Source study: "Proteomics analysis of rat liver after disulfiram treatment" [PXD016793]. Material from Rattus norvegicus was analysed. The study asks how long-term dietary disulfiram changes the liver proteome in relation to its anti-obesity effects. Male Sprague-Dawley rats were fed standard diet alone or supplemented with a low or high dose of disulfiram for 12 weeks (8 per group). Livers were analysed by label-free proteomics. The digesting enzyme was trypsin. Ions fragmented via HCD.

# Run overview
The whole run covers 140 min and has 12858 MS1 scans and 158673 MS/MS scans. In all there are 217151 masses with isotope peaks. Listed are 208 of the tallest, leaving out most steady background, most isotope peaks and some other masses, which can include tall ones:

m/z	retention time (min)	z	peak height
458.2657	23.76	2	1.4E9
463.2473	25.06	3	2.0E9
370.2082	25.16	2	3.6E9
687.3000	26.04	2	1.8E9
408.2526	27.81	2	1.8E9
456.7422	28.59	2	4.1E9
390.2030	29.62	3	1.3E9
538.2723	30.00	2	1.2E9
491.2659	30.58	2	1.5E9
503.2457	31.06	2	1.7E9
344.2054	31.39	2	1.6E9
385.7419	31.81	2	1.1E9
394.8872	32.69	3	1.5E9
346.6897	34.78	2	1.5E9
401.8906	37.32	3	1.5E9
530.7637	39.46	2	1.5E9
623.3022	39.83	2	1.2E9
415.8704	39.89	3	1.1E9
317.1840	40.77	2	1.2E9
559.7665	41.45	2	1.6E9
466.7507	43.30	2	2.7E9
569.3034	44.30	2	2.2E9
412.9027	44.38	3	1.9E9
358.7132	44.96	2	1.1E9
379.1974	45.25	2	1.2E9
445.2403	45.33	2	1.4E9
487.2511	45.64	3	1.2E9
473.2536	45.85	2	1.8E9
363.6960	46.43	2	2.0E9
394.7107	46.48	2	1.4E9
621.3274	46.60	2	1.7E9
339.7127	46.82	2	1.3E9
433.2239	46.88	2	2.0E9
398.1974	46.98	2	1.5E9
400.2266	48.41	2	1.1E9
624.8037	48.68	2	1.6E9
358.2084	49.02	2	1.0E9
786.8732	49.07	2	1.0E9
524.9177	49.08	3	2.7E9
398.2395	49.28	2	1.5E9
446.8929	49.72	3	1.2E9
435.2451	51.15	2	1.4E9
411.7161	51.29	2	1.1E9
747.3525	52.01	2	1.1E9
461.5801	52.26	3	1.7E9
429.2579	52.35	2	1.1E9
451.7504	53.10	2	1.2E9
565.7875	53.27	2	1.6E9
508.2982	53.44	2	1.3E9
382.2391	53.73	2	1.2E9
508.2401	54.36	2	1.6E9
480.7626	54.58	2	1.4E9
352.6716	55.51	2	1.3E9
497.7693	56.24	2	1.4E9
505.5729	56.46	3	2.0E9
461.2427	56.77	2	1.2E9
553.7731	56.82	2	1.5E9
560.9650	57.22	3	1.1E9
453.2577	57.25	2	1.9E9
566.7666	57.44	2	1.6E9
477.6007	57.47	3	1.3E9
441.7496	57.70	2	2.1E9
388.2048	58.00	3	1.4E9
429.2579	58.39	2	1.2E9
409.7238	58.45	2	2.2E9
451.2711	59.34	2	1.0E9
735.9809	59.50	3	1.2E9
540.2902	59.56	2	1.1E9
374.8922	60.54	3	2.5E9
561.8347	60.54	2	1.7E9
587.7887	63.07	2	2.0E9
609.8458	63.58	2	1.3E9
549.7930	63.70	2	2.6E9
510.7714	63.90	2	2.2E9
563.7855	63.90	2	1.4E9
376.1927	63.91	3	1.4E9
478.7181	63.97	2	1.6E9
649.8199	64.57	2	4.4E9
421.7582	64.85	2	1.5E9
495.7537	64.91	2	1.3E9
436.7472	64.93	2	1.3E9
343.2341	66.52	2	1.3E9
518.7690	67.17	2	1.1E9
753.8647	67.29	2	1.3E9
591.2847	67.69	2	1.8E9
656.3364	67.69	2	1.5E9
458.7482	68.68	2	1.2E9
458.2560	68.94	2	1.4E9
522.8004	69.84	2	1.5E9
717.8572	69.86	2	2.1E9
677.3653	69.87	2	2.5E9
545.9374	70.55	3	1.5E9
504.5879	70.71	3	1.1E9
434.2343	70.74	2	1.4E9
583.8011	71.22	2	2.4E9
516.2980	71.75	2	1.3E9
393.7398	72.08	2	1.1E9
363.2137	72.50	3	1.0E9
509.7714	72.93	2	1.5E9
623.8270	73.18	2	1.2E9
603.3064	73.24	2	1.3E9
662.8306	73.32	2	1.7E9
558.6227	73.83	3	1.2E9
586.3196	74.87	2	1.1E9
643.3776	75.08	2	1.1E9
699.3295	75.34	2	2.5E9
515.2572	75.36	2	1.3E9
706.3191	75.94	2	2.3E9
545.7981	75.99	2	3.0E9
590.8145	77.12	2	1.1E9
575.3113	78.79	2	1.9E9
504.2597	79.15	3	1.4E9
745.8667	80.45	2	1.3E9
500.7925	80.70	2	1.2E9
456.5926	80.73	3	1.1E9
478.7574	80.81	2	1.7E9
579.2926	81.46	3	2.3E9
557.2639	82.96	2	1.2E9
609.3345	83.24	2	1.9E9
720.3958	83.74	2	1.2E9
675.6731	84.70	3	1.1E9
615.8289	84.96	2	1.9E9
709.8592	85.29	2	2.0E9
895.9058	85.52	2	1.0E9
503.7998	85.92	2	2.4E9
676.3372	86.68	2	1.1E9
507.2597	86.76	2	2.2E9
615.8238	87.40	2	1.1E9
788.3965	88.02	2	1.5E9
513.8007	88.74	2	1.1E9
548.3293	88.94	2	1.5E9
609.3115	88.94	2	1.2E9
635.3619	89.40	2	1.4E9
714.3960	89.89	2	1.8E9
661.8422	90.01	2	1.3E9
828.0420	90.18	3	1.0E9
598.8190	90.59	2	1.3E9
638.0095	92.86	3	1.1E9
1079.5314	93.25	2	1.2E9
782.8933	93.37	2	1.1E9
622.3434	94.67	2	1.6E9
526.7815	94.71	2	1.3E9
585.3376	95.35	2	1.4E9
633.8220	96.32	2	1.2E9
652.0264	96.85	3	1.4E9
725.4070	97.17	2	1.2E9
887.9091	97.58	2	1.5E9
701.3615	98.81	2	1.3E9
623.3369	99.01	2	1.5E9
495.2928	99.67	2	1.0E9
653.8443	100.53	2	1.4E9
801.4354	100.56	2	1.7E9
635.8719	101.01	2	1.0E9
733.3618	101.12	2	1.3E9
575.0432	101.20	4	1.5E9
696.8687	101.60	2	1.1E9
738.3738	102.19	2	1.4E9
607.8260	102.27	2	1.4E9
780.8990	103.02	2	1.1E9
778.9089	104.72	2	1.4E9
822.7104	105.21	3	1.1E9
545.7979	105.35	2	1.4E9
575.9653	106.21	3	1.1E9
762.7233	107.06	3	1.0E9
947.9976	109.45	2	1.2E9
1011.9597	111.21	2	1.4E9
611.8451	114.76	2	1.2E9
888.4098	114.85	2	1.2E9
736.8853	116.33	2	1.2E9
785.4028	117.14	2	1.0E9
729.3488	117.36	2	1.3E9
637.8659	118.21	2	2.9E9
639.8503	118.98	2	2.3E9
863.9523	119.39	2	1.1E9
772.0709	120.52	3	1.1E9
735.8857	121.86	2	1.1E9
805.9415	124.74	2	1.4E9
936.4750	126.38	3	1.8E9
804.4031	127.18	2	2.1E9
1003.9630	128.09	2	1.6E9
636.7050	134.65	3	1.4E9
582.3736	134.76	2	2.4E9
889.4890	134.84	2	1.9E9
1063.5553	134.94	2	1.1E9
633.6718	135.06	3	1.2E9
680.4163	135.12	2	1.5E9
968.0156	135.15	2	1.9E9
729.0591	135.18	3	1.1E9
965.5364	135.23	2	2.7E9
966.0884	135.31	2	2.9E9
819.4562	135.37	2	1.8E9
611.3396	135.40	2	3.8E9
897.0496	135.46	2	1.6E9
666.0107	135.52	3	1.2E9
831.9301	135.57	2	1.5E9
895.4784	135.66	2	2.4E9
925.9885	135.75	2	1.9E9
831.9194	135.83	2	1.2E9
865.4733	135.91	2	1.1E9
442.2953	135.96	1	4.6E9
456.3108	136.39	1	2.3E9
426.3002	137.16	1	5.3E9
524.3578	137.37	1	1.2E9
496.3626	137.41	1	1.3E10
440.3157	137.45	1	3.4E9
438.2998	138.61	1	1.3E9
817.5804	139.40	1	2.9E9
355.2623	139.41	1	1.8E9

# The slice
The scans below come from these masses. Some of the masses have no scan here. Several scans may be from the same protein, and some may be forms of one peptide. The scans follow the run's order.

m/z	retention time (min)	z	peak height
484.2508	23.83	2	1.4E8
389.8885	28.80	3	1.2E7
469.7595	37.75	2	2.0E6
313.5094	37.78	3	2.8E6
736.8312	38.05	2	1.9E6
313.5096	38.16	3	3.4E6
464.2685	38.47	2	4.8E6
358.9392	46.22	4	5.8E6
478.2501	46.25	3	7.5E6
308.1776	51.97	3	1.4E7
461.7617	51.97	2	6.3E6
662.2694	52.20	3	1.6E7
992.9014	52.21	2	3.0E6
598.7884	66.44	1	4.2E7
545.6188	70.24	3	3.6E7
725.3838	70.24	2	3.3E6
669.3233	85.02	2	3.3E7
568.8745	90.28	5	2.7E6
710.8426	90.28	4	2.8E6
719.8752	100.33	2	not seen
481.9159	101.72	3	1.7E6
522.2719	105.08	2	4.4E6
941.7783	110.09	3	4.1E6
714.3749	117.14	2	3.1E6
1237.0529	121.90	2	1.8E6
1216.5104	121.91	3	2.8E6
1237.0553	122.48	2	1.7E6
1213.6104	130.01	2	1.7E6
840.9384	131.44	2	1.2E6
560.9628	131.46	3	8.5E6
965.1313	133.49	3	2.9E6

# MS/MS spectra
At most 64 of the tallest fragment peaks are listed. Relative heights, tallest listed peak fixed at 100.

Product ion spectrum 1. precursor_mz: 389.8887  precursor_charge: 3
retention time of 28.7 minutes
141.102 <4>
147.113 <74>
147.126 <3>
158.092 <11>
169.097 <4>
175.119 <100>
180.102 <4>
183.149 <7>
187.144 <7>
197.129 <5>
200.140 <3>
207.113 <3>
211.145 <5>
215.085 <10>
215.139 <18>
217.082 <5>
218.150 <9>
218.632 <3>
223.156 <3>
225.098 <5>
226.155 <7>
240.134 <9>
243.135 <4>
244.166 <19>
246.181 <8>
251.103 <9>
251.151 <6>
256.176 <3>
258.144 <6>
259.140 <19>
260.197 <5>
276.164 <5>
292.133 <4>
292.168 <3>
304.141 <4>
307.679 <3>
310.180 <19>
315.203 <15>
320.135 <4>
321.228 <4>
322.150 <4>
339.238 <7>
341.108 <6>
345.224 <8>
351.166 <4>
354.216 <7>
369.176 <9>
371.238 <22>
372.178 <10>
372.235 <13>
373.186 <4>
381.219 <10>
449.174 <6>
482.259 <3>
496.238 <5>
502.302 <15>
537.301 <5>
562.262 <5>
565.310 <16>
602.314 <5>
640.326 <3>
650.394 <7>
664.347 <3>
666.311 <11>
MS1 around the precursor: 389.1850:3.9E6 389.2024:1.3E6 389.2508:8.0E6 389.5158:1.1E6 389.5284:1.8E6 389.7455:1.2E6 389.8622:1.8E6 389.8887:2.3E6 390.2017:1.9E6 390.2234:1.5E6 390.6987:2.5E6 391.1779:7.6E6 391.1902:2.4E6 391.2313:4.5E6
Match: KPIYTPSHPK
Certainty: very strong, 99%
Lower-ranked matches: none found
Protein: Ectonucleotide pyrophosphatase/phosphodiesterase family member 1 (Enpp1, Q924C3)
Marked peaks:
147.113: y1
244.166: y2
565.310: y5
502.302: b4
381.219: y3
226.155: b2
339.238: b3
321.228: b3-H2O
304.141: internal PSH-H2O
322.150: internal PSH

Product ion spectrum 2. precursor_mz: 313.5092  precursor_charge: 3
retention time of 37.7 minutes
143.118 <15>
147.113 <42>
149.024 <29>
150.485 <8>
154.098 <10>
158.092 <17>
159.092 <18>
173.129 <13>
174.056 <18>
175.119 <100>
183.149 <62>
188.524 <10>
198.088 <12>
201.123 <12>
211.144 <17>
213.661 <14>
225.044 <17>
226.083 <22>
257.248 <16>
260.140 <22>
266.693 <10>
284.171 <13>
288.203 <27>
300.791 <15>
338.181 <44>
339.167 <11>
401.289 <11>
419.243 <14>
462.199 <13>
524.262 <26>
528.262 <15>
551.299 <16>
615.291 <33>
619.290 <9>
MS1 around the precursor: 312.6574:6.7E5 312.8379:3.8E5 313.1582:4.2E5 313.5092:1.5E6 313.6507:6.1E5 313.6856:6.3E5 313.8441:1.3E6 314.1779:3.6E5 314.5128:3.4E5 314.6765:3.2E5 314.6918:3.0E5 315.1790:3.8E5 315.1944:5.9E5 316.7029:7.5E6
Match: IPLSPM[Oxidation]HK
Certainty: very strong, 98%
Lower-ranked matches: none found
Protein: Ectonucleotide pyrophosphatase/phosphodiesterase family member 1 (Enpp1, Q924C3)
Marked peaks:
183.149: a2
147.113: y1
615.291: y5
211.144: b2
528.262: y4
284.171: y2

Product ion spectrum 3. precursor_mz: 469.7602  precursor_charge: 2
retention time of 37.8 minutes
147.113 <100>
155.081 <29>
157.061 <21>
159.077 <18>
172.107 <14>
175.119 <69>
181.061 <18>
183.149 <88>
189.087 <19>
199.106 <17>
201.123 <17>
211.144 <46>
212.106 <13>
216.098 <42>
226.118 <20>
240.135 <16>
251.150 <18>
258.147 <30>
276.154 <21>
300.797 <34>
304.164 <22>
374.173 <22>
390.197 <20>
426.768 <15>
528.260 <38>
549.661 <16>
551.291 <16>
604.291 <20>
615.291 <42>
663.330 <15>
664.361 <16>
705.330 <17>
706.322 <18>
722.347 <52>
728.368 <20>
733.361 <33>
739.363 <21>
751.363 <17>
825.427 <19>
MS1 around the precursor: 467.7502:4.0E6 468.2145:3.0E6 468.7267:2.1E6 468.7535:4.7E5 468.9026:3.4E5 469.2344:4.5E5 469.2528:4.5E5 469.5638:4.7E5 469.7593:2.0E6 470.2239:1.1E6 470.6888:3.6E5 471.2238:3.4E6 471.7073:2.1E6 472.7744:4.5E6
The same neutral mass as scan 2, in a different charge state and at about the same time. The peaks in common include that scan's b2, y1, y4 and y5.
Match: IPLSPM[Oxidation]HK
Certainty: very strong, 99%
Lower-ranked matches: none found
Protein: Ectonucleotide pyrophosphatase/phosphodiesterase family member 1 (Enpp1, Q924C3)
Marked peaks:
147.113: y1
183.149: a2
211.144: b2
615.291: y5
528.260: y4
728.368: y6
825.427: y7
551.291: y5-CH4SO

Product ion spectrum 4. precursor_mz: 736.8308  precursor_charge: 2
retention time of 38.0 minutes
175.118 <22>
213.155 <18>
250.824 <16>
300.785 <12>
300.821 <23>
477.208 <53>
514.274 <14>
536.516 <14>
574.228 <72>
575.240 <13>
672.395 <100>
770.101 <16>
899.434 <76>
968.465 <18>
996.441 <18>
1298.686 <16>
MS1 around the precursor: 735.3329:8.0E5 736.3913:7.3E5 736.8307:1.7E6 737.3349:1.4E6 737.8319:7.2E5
Match: [Acetyl]-MERDGEQAGQGPR
Certainty: moderate, 75%
Lower-ranked matches: none of these (very weak, 25%)
Protein: Ectonucleotide pyrophosphatase/phosphodiesterase family member 1 (Enpp1, Q924C3), if the peptide is right
Marked peaks:
899.434: y9
574.228: b4
175.118: y1
996.441: y10-H2O
514.274: y5

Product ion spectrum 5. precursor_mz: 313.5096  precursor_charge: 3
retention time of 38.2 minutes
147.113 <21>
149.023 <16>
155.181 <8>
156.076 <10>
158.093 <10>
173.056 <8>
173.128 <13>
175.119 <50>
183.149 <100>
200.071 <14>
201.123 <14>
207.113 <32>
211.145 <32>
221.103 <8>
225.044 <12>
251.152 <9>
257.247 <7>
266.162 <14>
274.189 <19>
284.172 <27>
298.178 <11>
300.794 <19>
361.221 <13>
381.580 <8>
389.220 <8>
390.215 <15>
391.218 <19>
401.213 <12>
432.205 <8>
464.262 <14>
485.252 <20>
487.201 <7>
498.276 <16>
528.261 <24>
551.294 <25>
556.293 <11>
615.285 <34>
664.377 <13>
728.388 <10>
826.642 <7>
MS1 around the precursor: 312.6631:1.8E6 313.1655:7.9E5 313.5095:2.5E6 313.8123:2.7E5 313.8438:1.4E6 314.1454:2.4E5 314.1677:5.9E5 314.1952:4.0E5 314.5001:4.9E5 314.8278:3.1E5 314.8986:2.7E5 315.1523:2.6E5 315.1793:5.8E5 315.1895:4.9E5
Same neutral mass as scan 3, in a different charge state and at about the same time. The peaks in common include scan 3's b2, y1 and y4.
Match: IPLSPM[Oxidation]HK
Certainty: very strong, 99%
Lower-ranked matches: none found
Protein: Ectonucleotide pyrophosphatase/phosphodiesterase family member 1 (Enpp1, Q924C3)
Marked peaks:
183.149: a2
211.145: b2
284.172: y2
551.294: y5-CH4SO
528.261: y4
147.113: y1
266.162: y2-H2O
464.262: y4-CH4SO
664.377: y6-CH4SO
298.178: internal PLS

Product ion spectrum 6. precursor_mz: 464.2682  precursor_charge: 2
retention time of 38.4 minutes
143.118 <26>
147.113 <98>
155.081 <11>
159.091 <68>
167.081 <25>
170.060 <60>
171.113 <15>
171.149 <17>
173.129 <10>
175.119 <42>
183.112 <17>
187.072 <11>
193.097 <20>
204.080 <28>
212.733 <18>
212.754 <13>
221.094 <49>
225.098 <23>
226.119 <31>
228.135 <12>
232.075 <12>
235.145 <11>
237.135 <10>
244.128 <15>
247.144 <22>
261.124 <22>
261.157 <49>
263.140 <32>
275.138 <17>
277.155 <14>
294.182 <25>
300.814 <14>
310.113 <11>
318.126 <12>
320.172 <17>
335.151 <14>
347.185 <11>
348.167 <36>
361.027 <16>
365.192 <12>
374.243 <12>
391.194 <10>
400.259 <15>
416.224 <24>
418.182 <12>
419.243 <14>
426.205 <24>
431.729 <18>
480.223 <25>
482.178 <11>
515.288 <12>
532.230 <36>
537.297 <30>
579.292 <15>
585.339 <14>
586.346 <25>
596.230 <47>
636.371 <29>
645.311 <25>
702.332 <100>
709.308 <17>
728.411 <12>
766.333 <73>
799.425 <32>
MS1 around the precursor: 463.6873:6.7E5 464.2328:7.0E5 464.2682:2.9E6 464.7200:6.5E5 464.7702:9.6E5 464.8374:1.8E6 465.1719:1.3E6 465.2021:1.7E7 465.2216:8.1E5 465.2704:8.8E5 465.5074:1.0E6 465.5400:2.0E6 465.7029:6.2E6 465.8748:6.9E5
Match: KYVYLNK
Certainty: very strong, 99%
Lower-ranked matches: none found
Protein: Ectonucleotide pyrophosphatase/phosphodiesterase family member 1 (Enpp1, Q924C3)
Marked peaks:
147.113: y1
261.157: y2
799.425: y6
537.297: y4
636.371: y5
275.138: b2-NH3
244.128: y2-NH3
374.243: y3

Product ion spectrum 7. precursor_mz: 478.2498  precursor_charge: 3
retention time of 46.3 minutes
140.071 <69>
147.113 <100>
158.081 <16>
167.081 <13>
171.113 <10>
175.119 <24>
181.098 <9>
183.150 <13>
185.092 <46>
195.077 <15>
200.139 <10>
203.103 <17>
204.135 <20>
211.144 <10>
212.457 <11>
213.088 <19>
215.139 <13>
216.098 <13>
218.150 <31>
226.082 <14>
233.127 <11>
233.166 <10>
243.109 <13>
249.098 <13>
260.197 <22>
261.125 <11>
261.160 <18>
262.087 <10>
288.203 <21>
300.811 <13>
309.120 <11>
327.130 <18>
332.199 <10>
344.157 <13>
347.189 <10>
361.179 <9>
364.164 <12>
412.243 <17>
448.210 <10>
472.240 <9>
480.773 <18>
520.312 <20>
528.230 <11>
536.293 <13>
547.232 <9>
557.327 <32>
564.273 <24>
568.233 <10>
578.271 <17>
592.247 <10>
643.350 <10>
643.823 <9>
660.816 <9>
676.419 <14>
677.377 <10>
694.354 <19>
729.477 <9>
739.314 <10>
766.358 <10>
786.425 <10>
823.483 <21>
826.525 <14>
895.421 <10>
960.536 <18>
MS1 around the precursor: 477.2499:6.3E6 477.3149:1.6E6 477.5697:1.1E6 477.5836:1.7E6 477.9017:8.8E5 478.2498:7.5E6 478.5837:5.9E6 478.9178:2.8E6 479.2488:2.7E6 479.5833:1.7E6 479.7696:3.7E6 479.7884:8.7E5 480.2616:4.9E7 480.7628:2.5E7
Match: ETNQHFRPYLK
Certainty: very strong, 99%
Lower-ranked matches: none found
Protein: Ectonucleotide pyrophosphatase/phosphodiesterase family member 1 (Enpp1, Q924C3)
Marked peaks:
147.113: y1
260.197: y2
823.483: y6
520.312: y4
213.088: b2-H2O
327.130: b3-H2O
480.773: y7^2+
960.536: y7
412.243: y6^2+
578.271: b9-H2O^2+
203.103: a2
676.419: y5
344.157: internal TNQ
536.293: y8-NH3^2+
448.210: b7-H2O^2+
739.314: b6-H2O
643.350: y10-H2O^2+
895.421: b7-H2O
592.247: b5-H2O
643.823: b10^2+
472.240: precursor-H2O^3+

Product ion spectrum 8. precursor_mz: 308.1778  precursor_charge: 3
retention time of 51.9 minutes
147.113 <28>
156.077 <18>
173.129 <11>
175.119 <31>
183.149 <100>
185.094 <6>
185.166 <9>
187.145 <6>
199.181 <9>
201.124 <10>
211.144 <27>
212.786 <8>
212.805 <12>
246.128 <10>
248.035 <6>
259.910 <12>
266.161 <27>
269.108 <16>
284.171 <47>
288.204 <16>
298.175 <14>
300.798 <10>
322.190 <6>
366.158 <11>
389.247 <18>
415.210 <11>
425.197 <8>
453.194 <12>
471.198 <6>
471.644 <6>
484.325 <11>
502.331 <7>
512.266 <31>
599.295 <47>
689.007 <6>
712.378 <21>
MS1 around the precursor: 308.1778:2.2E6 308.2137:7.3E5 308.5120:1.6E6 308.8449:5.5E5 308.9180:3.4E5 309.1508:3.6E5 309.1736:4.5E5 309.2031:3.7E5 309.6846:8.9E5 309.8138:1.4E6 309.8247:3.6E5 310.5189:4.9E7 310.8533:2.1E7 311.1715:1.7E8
Compared with scan 2, the neutral mass is about 15.99 Da lighter. Shared peaks include that scan's b2, y1 and y2. Shifted by that mass: that scan's y4 to 512.266, y5 to 599.295.
Match: IPLSPMHK
Certainty: very strong, 99%
Lower-ranked matches: none found
Protein: Ectonucleotide pyrophosphatase/phosphodiesterase family member 1 (Enpp1, Q924C3)
Marked peaks:
183.149: a2
284.171: y2
599.295: y5
512.266: y4
147.113: y1
211.144: b2
266.161: y2-H2O
712.378: y6
269.108: internal MH
298.175: internal PLS
453.194: internal SPMH
415.210: y3
173.129: internal LS-CO
366.158: internal PMH
201.124: internal LS
185.094: internal SP

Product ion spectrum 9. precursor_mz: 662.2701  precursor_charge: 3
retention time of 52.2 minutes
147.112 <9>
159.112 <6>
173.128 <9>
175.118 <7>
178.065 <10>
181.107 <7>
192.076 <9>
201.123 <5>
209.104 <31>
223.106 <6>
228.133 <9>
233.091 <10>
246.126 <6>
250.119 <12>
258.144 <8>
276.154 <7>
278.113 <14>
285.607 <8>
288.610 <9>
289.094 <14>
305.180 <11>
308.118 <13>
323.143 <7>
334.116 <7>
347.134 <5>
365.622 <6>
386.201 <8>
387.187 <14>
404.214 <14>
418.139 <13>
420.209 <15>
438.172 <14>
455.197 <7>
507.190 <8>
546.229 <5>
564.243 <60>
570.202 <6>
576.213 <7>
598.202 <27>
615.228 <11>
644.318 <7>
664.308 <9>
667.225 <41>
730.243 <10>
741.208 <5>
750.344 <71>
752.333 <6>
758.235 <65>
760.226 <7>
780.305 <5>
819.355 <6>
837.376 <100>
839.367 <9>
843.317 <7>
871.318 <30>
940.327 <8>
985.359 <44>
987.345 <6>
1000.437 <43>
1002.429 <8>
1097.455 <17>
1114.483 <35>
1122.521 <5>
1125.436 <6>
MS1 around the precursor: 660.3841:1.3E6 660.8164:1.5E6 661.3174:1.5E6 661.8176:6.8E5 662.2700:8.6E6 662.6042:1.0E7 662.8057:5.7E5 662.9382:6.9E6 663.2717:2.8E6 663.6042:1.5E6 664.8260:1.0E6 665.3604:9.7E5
Match: AHNDC[Carbamidomethyl]C[Carbamidomethyl]INYSSVC[Carbamidomethyl]QEK
Certainty: very strong, 99%
Lower-ranked matches: none found
Protein: Ectonucleotide pyrophosphatase/phosphodiesterase family member 1 (Enpp1, Q924C3)
Marked peaks:
837.376: y7
750.344: y6
758.235: b6
564.243: y4
985.359: b8
1000.437: y8
1114.483: y9
209.104: b2
871.318: b7
598.202: b5
1097.455: y9-NH3
278.113: internal NY
289.094: internal C[Carbamidomethyl]Q
438.172: b4
387.187: y3-NH3
404.214: y3
418.139: internal C[Carbamidomethyl]QE
250.119: internal NY-CO
730.243: a6
147.112: y1
228.133: internal IN
386.201: y3-H2O
258.144: y2-H2O
181.107: a2
276.154: y2
843.317: a7
323.143: b3
741.208: b6-NH3
546.229: y4-H2O

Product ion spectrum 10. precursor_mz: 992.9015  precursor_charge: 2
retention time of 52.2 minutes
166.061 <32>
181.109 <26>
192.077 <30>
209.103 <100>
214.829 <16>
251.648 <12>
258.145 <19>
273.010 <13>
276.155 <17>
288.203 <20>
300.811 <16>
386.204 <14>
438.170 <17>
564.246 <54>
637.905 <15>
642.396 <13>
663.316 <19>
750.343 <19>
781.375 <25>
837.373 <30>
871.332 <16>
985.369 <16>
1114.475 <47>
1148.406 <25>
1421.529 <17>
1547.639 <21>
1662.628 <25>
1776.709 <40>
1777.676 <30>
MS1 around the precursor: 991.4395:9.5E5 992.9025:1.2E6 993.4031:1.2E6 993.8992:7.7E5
Same neutral mass as scan 9, in a different charge state and at about the same time. Shared peaks include that scan's b4, b7, b8, y2, y4, y6, y7 and y9.
Match: AHNDC[Carbamidomethyl]C[Carbamidomethyl]INYSSVC[Carbamidomethyl]QEK
Certainty: very strong, 99%
Lower-ranked matches: none found
Protein: Ectonucleotide pyrophosphatase/phosphodiesterase family member 1 (Enpp1, Q924C3)
Marked peaks:
209.103: b2
564.246: y4
1114.475: y9
1776.709: y14
837.373: y7
181.109: a2
1148.406: b9
1662.628: y13
1547.639: y12
258.145: y2-H2O
663.316: y5
750.343: y6
438.170: b4
276.155: y2
1421.529: b12
985.369: b8
871.332: b7
386.204: y3-H2O

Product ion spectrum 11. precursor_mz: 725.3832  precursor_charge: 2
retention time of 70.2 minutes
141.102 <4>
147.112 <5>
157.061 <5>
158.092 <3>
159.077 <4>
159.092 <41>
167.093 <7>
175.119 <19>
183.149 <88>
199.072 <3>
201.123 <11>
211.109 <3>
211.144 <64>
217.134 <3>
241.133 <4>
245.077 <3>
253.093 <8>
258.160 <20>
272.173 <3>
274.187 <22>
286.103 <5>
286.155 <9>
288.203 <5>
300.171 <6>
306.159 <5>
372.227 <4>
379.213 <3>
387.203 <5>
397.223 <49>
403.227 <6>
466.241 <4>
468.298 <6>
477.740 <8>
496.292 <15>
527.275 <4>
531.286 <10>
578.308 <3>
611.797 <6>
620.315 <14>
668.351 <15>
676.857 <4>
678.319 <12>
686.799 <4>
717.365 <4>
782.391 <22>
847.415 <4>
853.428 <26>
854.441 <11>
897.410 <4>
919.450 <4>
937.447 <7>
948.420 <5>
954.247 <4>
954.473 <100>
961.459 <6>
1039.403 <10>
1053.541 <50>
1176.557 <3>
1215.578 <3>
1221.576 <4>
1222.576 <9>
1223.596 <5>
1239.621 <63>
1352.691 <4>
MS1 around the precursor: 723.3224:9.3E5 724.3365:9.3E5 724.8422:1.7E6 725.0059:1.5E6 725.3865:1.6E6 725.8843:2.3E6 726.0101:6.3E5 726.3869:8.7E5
Match: PIWVTANHQEVR
Certainty: very strong, 99%
Lower-ranked matches: none found
Protein: Ectonucleotide pyrophosphatase/phosphodiesterase family member 1 (Enpp1, Q924C3)
Marked peaks:
954.473: y8
183.149: a2
211.144: b2
1239.621: y10
1053.541: y9
397.223: b3
159.092: W immonium
853.428: y7
782.391: y6
274.187: y2
258.160: internal WV-CO
175.119: y1
496.292: b4
668.351: y5
620.315: y10^2+
201.123: internal VT
531.286: y4
286.155: internal WV
477.740: y8^2+
937.447: y8-NH3
468.298: a4
300.171: internal IW
403.227: y3
611.797: y10-NH3^2+
387.203: internal WVT
527.275: y9^2+
676.857: y11^2+
158.092: y1-NH3
272.173: internal IW-CO
379.213: b3-H2O

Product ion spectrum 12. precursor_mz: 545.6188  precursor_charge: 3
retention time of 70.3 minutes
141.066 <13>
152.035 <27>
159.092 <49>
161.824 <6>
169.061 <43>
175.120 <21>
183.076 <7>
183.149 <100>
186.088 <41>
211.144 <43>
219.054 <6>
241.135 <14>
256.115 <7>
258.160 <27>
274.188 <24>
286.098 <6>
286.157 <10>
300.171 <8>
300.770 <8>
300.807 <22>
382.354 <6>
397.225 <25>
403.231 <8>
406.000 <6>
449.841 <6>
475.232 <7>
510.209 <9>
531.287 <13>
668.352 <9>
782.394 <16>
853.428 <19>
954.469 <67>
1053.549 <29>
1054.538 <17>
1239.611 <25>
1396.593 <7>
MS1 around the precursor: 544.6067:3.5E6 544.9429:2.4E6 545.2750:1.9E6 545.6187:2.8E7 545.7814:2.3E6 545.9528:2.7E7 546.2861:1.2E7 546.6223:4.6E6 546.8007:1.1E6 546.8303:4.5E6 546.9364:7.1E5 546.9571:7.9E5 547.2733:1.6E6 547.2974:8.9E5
Relative to scan 11, this peptide measures about 185.08 Da heavier. The two peak together, so the shorter may have broken off the longer in the ion source. The peaks in common include scan 11's y3, y4, y5, y6, y7, y8, y9 and y10.
Match: GQPIWVTANHQEVR
Certainty: very strong, 99%
Lower-ranked matches: none found
Protein: Ectonucleotide pyrophosphatase/phosphodiesterase family member 1 (Enpp1, Q924C3)
Marked peaks:
183.149: internal PI-CO
954.469: y8
159.092: W immonium
211.144: internal PI
169.061: b2-NH3
186.088: b2
1053.549: y9
258.160: internal WV-CO
1239.611: y10
397.225: internal PIW
274.188: y2
175.120: y1
853.428: y7
782.394: y6
531.287: y4
286.157: internal WV
668.352: y5
403.231: y3
300.171: internal IW

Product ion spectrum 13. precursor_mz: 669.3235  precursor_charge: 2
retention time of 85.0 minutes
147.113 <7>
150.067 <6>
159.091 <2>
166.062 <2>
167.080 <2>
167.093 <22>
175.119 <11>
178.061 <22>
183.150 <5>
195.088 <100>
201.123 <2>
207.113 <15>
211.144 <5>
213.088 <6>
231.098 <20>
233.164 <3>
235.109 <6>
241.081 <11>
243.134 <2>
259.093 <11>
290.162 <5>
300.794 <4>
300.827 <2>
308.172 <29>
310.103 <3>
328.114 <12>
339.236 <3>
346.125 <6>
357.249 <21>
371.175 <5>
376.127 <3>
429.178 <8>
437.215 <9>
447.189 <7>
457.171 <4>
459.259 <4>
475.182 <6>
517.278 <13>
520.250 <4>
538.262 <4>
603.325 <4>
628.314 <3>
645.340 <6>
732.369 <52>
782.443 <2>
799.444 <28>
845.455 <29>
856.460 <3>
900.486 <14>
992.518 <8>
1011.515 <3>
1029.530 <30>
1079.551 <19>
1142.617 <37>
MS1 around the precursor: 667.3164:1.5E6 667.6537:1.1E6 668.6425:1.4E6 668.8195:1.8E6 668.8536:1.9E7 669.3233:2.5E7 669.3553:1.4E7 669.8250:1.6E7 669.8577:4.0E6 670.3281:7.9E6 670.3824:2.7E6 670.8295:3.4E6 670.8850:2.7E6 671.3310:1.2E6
Match: EESFLSQC[Carbamidomethyl]PIK
Certainty: very strong, 99%
Lower-ranked matches: none found
Protein: Ectonucleotide pyrophosphatase/phosphodiesterase family member 1 (Enpp1, Q924C3)
Marked peaks:
732.369: y6
845.455: y7
357.249: y3
231.098: a2
1079.551: y9
517.278: y4
328.114: b3-H2O
241.081: b2-H2O
259.093: b2
992.518: y8
147.113: y1
645.340: y5
475.182: b4-H2O
346.125: b3
371.175: internal C[Carbamidomethyl]PI
376.127: internal SQC[Carbamidomethyl]
628.314: y5-NH3

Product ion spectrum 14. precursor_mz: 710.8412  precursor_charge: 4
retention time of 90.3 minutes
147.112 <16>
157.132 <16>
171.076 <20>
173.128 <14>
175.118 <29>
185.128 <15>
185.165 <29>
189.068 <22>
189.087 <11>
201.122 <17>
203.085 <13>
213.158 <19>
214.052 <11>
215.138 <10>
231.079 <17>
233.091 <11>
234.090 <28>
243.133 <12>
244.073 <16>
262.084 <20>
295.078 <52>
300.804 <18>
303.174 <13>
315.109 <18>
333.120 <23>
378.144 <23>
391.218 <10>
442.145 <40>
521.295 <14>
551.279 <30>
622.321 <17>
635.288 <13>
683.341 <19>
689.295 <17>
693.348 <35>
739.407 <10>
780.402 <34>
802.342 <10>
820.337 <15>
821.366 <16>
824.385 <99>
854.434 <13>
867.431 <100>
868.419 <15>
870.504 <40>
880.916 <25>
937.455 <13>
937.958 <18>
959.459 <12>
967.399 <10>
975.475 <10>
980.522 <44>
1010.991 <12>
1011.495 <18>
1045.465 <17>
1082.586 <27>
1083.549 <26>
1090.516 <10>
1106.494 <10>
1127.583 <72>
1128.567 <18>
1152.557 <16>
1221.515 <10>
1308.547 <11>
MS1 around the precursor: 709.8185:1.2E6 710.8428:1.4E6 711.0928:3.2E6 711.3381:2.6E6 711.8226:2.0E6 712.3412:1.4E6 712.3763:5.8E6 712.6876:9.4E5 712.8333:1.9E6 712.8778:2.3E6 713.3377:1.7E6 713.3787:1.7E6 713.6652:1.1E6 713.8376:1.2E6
Match: C[Carbamidomethyl]TALESSAFLLPHRPDNIESC[Carbamidomethyl]THGK
Certainty: strong, 90%
Lower-ranked matches: none found
Protein: Ectonucleotide pyrophosphatase/phosphodiesterase family member 1 (Enpp1, Q924C3)
Marked peaks:
824.385: y14^2+
234.090: a2
880.916: y15^2+
333.120: b3
262.084: b2
937.958: y16^2+ iso1
1011.495: y17^2+ iso1
315.109: b3-H2O
689.295: y6
1045.465: y9
147.112: y1
244.073: b2-H2O
820.337: b8
937.455: y16^2+
1010.991: y17^2+
802.342: b8-H2O
391.218: internal PHR
967.399: b9

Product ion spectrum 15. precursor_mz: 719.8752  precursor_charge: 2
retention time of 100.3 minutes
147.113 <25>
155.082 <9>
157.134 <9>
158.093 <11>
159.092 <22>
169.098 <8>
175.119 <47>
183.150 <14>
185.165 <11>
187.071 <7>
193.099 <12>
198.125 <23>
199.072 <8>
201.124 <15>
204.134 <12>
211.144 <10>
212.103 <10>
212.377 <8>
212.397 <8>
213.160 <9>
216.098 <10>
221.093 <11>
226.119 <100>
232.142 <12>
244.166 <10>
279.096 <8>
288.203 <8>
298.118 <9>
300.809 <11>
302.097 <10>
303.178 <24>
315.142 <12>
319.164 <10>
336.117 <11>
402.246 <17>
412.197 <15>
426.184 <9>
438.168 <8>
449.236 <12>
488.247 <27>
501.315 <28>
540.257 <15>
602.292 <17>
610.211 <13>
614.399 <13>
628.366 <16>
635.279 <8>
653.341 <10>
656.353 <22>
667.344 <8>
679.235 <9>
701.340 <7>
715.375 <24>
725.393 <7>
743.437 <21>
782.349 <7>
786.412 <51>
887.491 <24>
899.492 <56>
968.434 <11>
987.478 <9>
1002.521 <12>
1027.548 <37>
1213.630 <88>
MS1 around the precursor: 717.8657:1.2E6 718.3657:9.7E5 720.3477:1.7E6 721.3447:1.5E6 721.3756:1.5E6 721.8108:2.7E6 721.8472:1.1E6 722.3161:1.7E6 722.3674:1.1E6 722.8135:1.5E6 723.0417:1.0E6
Match: PQWQLALNPSER
Certainty: very strong, 99%
Lower-ranked matches: none found
Protein: Ectonucleotide pyrophosphatase/phosphodiesterase family member 1 (Enpp1, Q924C3)
Marked peaks:
226.119: b2
1213.630: y10
899.492: y8
786.412: y7
175.119: y1
1027.548: y9
488.247: y4
715.375: y6
198.125: a2
159.092: W immonium
602.292: y5
540.257: b4
412.197: b3
315.142: internal QW
158.093: y1-NH3
653.341: b5
212.103: internal NP

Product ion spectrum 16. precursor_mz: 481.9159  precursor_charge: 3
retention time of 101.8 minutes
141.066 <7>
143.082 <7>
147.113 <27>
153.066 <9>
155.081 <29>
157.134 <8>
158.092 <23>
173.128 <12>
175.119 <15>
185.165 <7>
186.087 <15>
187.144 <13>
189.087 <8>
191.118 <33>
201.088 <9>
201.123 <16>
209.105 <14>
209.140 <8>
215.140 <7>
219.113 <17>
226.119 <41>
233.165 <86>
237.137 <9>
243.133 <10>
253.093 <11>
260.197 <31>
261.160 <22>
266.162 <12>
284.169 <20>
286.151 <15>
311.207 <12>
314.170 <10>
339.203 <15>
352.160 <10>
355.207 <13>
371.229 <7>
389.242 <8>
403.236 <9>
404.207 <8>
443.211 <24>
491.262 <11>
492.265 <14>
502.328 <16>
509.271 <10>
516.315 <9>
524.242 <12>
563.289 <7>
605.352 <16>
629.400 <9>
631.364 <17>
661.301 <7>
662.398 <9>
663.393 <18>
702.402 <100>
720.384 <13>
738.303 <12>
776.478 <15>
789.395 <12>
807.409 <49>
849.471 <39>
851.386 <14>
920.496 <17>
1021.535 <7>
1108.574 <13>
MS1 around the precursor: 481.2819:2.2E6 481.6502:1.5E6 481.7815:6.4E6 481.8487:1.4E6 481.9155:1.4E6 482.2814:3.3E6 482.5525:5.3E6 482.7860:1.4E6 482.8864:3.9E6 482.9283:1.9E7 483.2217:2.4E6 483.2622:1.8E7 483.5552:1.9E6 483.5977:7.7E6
Match: VDHIVGM[Oxidation]LMDGLK
Certainty: strong, 85%
Lower-ranked matches: none of these (very weak, 15%)
Protein: Ectonucleotide pyrophosphatase/phosphodiesterase family member 1 (Enpp1, Q924C3)
Marked peaks:
260.197: y2
147.113: y1
352.160: b3
563.289: y5
Looks chimeric with: LFAELEIK [z=2] - b2 261.160, y3 389.242, y5 631.364, y6 702.402, y7 849.471

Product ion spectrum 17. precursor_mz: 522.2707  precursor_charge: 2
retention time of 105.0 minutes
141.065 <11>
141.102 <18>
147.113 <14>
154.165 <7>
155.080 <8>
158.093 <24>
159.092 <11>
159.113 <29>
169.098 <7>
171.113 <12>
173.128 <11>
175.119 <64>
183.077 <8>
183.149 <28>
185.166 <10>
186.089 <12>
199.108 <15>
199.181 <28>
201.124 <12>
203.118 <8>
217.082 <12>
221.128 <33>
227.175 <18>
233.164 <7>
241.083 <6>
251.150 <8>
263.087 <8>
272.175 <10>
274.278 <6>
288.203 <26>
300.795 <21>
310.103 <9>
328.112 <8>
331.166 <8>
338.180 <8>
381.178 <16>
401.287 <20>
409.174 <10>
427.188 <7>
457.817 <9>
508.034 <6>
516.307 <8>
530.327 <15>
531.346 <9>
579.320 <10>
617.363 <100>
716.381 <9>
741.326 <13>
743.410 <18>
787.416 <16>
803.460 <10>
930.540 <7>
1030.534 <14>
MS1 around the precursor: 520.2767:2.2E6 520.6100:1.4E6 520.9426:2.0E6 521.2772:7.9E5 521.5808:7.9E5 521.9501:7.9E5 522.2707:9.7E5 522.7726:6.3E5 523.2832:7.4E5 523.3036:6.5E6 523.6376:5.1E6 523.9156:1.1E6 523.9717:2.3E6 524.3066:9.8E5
Match: [Gln->pyro-Glu]-QESVSELLR
Certainty: very strong, 99%
Lower-ranked matches: none found
Protein: Ectonucleotide pyrophosphatase/phosphodiesterase family member 1 (Enpp1, Q924C3)
Marked peaks:
617.363: y5
175.119: y1
288.203: y2
158.093: y1-NH3
401.287: y3
530.327: y4
409.174: b4-H2O
803.460: y7
310.103: b3-H2O
328.112: b3
427.188: b4
241.083: b2

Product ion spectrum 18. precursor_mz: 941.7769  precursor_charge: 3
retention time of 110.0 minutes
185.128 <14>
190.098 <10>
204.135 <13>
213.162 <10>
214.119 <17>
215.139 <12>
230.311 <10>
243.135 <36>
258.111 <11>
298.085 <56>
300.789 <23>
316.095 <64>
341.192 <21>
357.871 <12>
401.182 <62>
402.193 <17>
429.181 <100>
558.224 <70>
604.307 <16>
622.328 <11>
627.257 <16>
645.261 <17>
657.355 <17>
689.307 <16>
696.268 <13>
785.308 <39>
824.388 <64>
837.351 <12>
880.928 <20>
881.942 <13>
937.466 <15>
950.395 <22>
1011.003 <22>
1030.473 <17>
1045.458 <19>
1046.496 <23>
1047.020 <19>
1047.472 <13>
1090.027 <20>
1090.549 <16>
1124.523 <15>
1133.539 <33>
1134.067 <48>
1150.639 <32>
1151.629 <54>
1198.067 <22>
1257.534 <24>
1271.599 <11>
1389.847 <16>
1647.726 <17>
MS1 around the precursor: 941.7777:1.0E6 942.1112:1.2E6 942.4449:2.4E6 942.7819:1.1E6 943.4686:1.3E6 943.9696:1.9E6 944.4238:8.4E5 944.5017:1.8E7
Against scan 14, the neutral mass is about 17.03 Da lighter. Shared peaks include scan 14's y6, y9, y14^2+, y15^2+, y16^2+ and y17^2+. Moved by the same mass: that scan's b3 to 316.095.
Match: C[Pyro-carbamidomethyl]TALESSAFLLPHRPDNIESC[Carbamidomethyl]THGK
Certainty: moderate, 70%
Lower-ranked matches: none of these (very weak, 30%)
Protein: Ectonucleotide pyrophosphatase/phosphodiesterase family member 1 (Enpp1, Q924C3), if the peptide is right
Marked peaks:
429.181: b4
558.224: b5
316.095: b3
824.388: y14^2+
401.182: a4
298.085: b3-H2O
785.308: b8-H2O
243.135: internal LE
1133.539: y20^2+
1257.534: y11
950.395: b9
1011.003: y17^2+
1198.067: y21^2+
341.192: y3
880.928: y15^2+
1090.027: y19^2+
1045.458: y9
645.261: b6
689.307: y6
937.466: y16^2+
185.128: internal AL
204.135: y2
215.139: internal LE-CO

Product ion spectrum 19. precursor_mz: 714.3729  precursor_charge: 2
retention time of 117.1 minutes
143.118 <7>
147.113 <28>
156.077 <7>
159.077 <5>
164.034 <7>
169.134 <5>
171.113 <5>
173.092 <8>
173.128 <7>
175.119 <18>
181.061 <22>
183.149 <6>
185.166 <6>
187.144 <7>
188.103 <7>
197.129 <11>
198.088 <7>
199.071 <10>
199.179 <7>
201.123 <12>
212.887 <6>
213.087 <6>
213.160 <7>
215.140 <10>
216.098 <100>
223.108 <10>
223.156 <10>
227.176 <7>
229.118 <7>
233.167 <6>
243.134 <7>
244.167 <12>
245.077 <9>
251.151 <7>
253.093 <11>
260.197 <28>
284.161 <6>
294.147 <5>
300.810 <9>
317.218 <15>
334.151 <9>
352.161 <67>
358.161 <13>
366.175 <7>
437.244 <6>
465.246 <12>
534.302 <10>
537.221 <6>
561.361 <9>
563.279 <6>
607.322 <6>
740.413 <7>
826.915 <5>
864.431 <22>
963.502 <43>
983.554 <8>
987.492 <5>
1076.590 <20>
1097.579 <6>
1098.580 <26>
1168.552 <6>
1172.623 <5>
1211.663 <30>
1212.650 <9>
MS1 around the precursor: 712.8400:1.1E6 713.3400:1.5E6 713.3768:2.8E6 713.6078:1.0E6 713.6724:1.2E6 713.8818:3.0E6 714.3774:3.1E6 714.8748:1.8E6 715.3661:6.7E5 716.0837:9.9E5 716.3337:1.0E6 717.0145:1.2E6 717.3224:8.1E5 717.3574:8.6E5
Relative to scan 16, this peptide measures about 15.99 Da lighter. Recurring here: scan 16's b3, y1 and y2.
Match: VDHIVGMLMDGLK
Certainty: very strong, 99%
Lower-ranked matches: none found
Protein: Ectonucleotide pyrophosphatase/phosphodiesterase family member 1 (Enpp1, Q924C3)
Marked peaks:
352.161: b3
963.502: y9
260.197: y2
147.113: y1
864.431: y8
1076.590: y10
317.218: y3
465.246: b4
334.151: b3-H2O
366.175: internal DHI
1168.552: b11
607.322: y11^2+

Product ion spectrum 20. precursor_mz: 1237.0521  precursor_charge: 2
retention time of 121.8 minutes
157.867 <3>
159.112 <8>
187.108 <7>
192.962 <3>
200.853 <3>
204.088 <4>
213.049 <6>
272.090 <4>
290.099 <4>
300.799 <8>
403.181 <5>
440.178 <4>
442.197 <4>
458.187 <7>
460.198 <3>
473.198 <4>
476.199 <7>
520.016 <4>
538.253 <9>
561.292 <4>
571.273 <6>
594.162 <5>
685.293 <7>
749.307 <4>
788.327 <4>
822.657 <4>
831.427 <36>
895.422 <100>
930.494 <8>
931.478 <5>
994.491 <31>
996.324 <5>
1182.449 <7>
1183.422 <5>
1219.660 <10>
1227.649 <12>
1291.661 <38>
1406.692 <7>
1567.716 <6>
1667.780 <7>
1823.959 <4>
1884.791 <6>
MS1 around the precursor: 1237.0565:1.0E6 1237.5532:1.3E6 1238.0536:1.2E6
Match: SVSSDLGC[Carbamidomethyl]TC[Carbamidomethyl]DPSIVPIM[Oxidation]DFEK
Certainty: strong, 90%
Lower-ranked matches: none found
Protein: Ectonucleotide pyrophosphatase/phosphodiesterase family member 1 (Enpp1, Q924C3)
Marked peaks:
895.422: y7
1291.661: y11
831.427: y7-CH4SO
994.491: y8
538.253: y4
159.112: a2
930.494: y8-CH4SO
1182.449: b11
1406.692: y12
685.293: y5
458.187: b5-H2O
187.108: b2
1667.780: y14
476.199: b5
571.273: b6-H2O
403.181: internal SSDL
290.099: internal SSD
272.090: internal SSD-H2O
788.327: b8-H2O

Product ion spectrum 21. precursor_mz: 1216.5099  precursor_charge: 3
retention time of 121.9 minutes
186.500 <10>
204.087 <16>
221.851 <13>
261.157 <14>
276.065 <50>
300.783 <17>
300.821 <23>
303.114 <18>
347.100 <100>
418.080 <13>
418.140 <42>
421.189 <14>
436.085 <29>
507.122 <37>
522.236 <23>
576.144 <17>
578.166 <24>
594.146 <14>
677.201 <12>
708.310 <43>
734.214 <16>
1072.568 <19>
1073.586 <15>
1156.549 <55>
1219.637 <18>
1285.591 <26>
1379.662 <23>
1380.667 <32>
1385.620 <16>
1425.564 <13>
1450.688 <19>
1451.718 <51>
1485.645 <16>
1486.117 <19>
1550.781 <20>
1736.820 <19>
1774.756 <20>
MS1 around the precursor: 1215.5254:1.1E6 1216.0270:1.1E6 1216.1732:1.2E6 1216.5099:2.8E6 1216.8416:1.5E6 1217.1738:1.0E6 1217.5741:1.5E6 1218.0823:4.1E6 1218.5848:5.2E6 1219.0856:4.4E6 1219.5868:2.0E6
Match: C[Carbamidomethyl]DAAC[Carbamidomethyl]VSLGNC[Carbamidomethyl]C[Carbamidomethyl]LDFQETC[Carbamidomethyl]VEPTHIWTC[Carbamidomethyl]NK isolated at M+2
Certainty: moderate, 80%
Lower-ranked matches: C[Carbamidomethyl]DAAC[Carbamidomethyl]VSLGN[Deamidated]C[Carbamidomethyl]C[Carbamidomethyl]LDFQETC[Carbamidomethyl]VEPTHIWTC[Carbamidomethyl]NK isolated at M+1 (very weak, 5%)
Deamidation and a 13C precursor both add about 1 Da.
Protein: Ectonucleotide pyrophosphatase/phosphodiesterase family member 1 (Enpp1, Q924C3)
Marked peaks (first sequence):
347.100: b3
1156.549: y9
276.065: b2
708.310: y5
418.140: b4
1285.591: y10
578.166: b5
522.236: y4
1774.756: y14
261.157: y2
421.189: y3

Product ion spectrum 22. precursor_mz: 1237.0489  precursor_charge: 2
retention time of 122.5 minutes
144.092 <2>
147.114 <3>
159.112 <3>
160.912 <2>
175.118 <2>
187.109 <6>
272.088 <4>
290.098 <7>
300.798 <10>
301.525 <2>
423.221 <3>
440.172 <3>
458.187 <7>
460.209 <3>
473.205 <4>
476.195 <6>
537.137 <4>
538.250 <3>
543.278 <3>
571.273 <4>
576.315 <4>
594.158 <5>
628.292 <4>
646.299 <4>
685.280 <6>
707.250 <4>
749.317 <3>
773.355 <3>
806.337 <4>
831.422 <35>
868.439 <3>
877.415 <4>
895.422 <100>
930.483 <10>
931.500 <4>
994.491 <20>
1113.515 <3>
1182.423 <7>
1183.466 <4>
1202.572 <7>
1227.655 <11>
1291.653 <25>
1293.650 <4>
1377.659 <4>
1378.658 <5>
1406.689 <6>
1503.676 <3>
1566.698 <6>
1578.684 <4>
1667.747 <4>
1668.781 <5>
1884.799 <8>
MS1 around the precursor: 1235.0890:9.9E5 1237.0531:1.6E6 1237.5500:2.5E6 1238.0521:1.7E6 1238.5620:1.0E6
Same precursor as scan 20. The peaks in common include that scan's b11, y4, y5, y7, y8, y11, y12 and y14.
Match: SVSSDLGC[Carbamidomethyl]TC[Carbamidomethyl]DPSIVPIM[Oxidation]DFEK
Certainty: very strong, 99%
Lower-ranked matches: none found
Protein: Ectonucleotide pyrophosphatase/phosphodiesterase family member 1 (Enpp1, Q924C3)
Marked peaks:
895.422: y7
831.422: y7-CH4SO
1291.653: y11
994.491: y8
1227.655: y11-CH4SO
930.483: y8-CH4SO
1884.799: y16
290.098: internal SSD
1182.423: b11
458.187: b5-H2O
1566.698: y13
187.109: b2
1406.689: y12
685.280: y5
476.195: b5
877.415: y7-H2O
473.205: internal PIM[Oxidation]D
1667.747: y14
806.337: b8
1578.684: b15
571.273: b6-H2O
628.292: b7-H2O
646.299: b7
272.088: internal SSD-H2O
537.137: internal C[Carbamidomethyl]TC[Carbamidomethyl]D
538.250: y4
159.112: a2
147.114: y1
749.317: internal PIM[Oxidation]DFE
423.221: y3

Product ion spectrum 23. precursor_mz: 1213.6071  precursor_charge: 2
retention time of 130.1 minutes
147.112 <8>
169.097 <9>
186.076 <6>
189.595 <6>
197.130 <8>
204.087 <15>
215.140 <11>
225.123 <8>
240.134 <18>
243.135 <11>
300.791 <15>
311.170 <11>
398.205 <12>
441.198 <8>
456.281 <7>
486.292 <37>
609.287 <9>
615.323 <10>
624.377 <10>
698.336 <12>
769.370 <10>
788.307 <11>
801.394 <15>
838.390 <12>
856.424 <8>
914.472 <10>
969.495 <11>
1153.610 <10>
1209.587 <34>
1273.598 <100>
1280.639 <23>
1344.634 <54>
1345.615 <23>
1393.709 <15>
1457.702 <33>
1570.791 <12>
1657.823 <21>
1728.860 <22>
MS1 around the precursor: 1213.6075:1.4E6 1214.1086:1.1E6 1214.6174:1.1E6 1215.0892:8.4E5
Match: ELESPAAASLLAPM[Oxidation]DLGEEPLEK
Certainty: very strong, 99%
Lower-ranked matches: none found
Protein: Ectonucleotide pyrophosphatase/phosphodiesterase family member 1 (Enpp1, Q924C3)
Marked peaks:
1273.598: y11
1344.634: y12
486.292: y4
1457.702: y13
1280.639: y12-CH4SO
1728.860: y16
1657.823: y15
240.134: internal PAA
801.394: y7
1393.709: y13-CH4SO
838.390: b9-H2O
398.205: internal PAAAS
698.336: b7
1570.791: y14
243.135: b2
311.170: internal PAAA
969.495: b10
215.140: a2
615.323: y5
769.370: b8
914.472: y8
1153.610: b12
609.287: b6-H2O
169.097: internal PA
225.123: b2-H2O
856.424: y16-NH3^2+
441.198: b4-H2O
147.112: y1

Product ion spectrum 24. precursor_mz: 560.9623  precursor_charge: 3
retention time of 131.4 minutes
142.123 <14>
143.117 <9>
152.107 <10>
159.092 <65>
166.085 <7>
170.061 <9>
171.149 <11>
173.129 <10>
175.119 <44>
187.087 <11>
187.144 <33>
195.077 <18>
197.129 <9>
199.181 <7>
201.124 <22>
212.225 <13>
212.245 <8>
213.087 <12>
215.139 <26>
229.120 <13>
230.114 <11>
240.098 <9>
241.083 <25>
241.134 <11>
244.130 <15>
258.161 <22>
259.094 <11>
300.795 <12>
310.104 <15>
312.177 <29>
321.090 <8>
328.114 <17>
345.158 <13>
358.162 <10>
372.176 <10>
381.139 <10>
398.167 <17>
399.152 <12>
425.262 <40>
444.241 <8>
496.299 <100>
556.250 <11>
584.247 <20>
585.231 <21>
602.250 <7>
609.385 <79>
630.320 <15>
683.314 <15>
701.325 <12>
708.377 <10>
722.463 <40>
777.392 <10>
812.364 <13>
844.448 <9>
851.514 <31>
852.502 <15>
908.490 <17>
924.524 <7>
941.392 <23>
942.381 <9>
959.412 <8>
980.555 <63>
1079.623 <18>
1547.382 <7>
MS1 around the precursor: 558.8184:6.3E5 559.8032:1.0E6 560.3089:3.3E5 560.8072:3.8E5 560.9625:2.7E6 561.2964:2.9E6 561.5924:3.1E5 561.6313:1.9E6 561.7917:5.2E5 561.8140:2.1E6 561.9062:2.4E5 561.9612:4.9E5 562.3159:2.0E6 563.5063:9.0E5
Match: QESAWVEELLALHR
Certainty: very strong, 99%
Lower-ranked matches: none found
Protein: Ectonucleotide pyrophosphatase/phosphodiesterase family member 1 (Enpp1, Q924C3)
Marked peaks:
496.299: y4
609.385: y5
159.092: W immonium
980.555: y8
175.119: y1
425.262: y3
722.463: y6
851.514: y7
312.177: y2
241.083: b2-NH3
941.392: b8-H2O
201.124: internal VE-CO
585.231: b5-NH3
584.247: b5-H2O
1079.623: y9
328.114: b3-NH3
398.167: b4-H2O
683.314: b6-H2O
229.120: internal VE
812.364: b7-H2O
345.158: internal SAW
399.152: b4-NH3
701.325: b6
259.094: internal EE
230.114: a2
358.162: internal VEE
372.176: internal EEL
240.098: b2-H2O
942.381: b8-NH3
959.412: b8
602.250: b5

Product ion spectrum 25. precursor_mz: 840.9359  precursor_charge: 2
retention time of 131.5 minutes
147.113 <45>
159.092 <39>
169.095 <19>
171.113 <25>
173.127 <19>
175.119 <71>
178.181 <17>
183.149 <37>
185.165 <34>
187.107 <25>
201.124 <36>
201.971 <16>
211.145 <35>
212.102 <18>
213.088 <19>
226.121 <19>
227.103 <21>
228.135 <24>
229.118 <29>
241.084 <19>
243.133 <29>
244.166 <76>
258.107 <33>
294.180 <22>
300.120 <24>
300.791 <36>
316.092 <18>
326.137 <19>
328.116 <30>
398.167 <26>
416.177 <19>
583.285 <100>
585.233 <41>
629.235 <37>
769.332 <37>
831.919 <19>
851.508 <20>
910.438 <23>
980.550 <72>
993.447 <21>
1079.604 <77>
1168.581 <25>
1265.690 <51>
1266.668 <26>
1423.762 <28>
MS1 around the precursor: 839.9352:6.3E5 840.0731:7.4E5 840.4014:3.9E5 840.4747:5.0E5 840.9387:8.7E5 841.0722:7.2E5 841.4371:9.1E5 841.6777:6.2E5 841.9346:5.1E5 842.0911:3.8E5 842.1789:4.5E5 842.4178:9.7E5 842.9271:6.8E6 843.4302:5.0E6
Same neutral mass as scan 24, at another charge and at about the same time. Shared peaks include that scan's y1, y7, y8 and y9.
Match: QESAWVEELLALHR
Certainty: strong, 90%
Lower-ranked matches: none found
Protein: Ectonucleotide pyrophosphatase/phosphodiesterase family member 1 (Enpp1, Q924C3)
Marked peaks:
1079.604: y9
980.550: y8
175.119: y1
1265.690: y10
585.233: b5-NH3
159.092: W immonium
258.107: b2
328.116: b3-NH3
1423.762: y12
398.167: b4-H2O
851.508: y7
831.919: precursor-H2O^2+
241.084: b2-NH3
416.177: b4

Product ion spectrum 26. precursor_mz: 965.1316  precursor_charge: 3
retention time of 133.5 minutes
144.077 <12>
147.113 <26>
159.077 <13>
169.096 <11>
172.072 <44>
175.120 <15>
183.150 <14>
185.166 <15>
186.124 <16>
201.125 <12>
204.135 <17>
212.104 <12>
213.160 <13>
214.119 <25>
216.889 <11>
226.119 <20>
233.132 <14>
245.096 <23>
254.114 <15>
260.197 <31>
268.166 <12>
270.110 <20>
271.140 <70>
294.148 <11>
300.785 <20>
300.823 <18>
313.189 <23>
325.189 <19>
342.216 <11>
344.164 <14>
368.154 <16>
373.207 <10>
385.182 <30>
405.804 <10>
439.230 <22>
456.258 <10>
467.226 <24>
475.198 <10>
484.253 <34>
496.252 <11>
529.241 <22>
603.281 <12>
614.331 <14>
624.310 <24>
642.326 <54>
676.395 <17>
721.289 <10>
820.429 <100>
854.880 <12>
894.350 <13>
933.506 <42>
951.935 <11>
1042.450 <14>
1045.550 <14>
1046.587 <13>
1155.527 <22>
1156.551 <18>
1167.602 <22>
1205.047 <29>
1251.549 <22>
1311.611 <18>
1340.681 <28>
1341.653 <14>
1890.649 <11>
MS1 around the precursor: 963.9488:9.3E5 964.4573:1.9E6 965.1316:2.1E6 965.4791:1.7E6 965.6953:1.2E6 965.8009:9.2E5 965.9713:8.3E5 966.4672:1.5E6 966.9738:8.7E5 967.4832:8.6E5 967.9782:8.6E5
Match: NGVNVVSGPVFDFDYDGRYDSSEILK isolated at M+1
Certainty: strong, 90%
Lower-ranked matches: none found
Protein: Ectonucleotide pyrophosphatase/phosphodiesterase family member 1 (Enpp1, Q924C3)
Marked peaks:
271.140: b3
172.072: b2
484.253: b5
260.197: y2
385.182: b4
147.113: y1
467.226: b5-NH3
313.189: internal VNV
1155.527: y20^2+
1251.549: b23-H2O^2+
1167.602: y10
1311.611: y23^2+
676.395: y6
368.154: b4-NH3
254.114: b3-NH3
144.077: a2
456.258: a5

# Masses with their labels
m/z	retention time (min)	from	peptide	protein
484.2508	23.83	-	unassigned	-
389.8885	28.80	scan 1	KPIYTPSHPK	Enpp1
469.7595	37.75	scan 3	IPLSPM[Oxidation]HK	Enpp1
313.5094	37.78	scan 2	IPLSPM[Oxidation]HK	Enpp1
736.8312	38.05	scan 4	[Acetyl]-MERDGEQAGQGPR (uncertain)	Enpp1, if the peptide is right
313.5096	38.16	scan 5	IPLSPM[Oxidation]HK	Enpp1
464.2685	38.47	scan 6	KYVYLNK	Enpp1
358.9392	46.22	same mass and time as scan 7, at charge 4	ETNQHFRPYLK	Enpp1
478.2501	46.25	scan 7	ETNQHFRPYLK	Enpp1
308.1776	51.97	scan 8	IPLSPMHK	Enpp1
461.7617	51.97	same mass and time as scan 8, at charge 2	IPLSPMHK	Enpp1
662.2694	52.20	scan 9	AHNDC[Carbamidomethyl]C[Carbamidomethyl]INYSSVC[Carbamidomethyl]QEK	Enpp1
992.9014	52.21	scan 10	AHNDC[Carbamidomethyl]C[Carbamidomethyl]INYSSVC[Carbamidomethyl]QEK	Enpp1
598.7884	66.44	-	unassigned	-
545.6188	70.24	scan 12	GQPIWVTANHQEVR	Enpp1
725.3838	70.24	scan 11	PIWVTANHQEVR	Enpp1
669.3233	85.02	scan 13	EESFLSQC[Carbamidomethyl]PIK	Enpp1
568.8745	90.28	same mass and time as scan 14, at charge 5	C[Carbamidomethyl]TALESSAFLLPHRPDNIESC[Carbamidomethyl]THGK	Enpp1
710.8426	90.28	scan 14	C[Carbamidomethyl]TALESSAFLLPHRPDNIESC[Carbamidomethyl]THGK	Enpp1
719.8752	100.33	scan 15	PQWQLALNPSER	Enpp1
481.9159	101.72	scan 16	VDHIVGM[Oxidation]LMDGLK	Enpp1
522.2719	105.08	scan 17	[Gln->pyro-Glu]-QESVSELLR	Enpp1
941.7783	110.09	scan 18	C[Pyro-carbamidomethyl]TALESSAFLLPHRPDNIESC[Carbamidomethyl]THGK (uncertain)	Enpp1, if the peptide is right
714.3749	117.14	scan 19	VDHIVGMLMDGLK	Enpp1
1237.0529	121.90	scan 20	SVSSDLGC[Carbamidomethyl]TC[Carbamidomethyl]DPSIVPIM[Oxidation]DFEK	Enpp1
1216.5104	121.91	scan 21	C[Carbamidomethyl]DAAC[Carbamidomethyl]VSLGNC[Carbamidomethyl]C[Carbamidomethyl]LDFQETC[Carbamidomethyl]VEPTHIWTC[Carbamidomethyl]NK isolated at M+2 (uncertain)	Enpp1
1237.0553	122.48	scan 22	SVSSDLGC[Carbamidomethyl]TC[Carbamidomethyl]DPSIVPIM[Oxidation]DFEK	Enpp1
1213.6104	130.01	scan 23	ELESPAAASLLAPM[Oxidation]DLGEEPLEK	Enpp1
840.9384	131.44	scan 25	QESAWVEELLALHR	Enpp1
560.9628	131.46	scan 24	QESAWVEELLALHR	Enpp1
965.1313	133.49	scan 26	NGVNVVSGPVFDFDYDGRYDSSEILK isolated at M+1	Enpp1

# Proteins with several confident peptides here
- Scans 1, 2, 3, 5, 6, 7, 8, 9, 10, 11, 12, 13, 14, 15, 16, 17, 19, 20, 21, 22, 23, 24, 25 and 26: 17 peptides of Ectonucleotide pyrophosphatase/phosphodiesterase family member 1 (Enpp1, Q924C3). These scans cover residues 22-44, 104-133, 154-169, 285-298, 378-390, 415-421, 464-474, 498-509, 579-621, 699-706, 770-795, 829-867 and 886-894 of its 906 residues. Scans 4 and 18 may belong here too.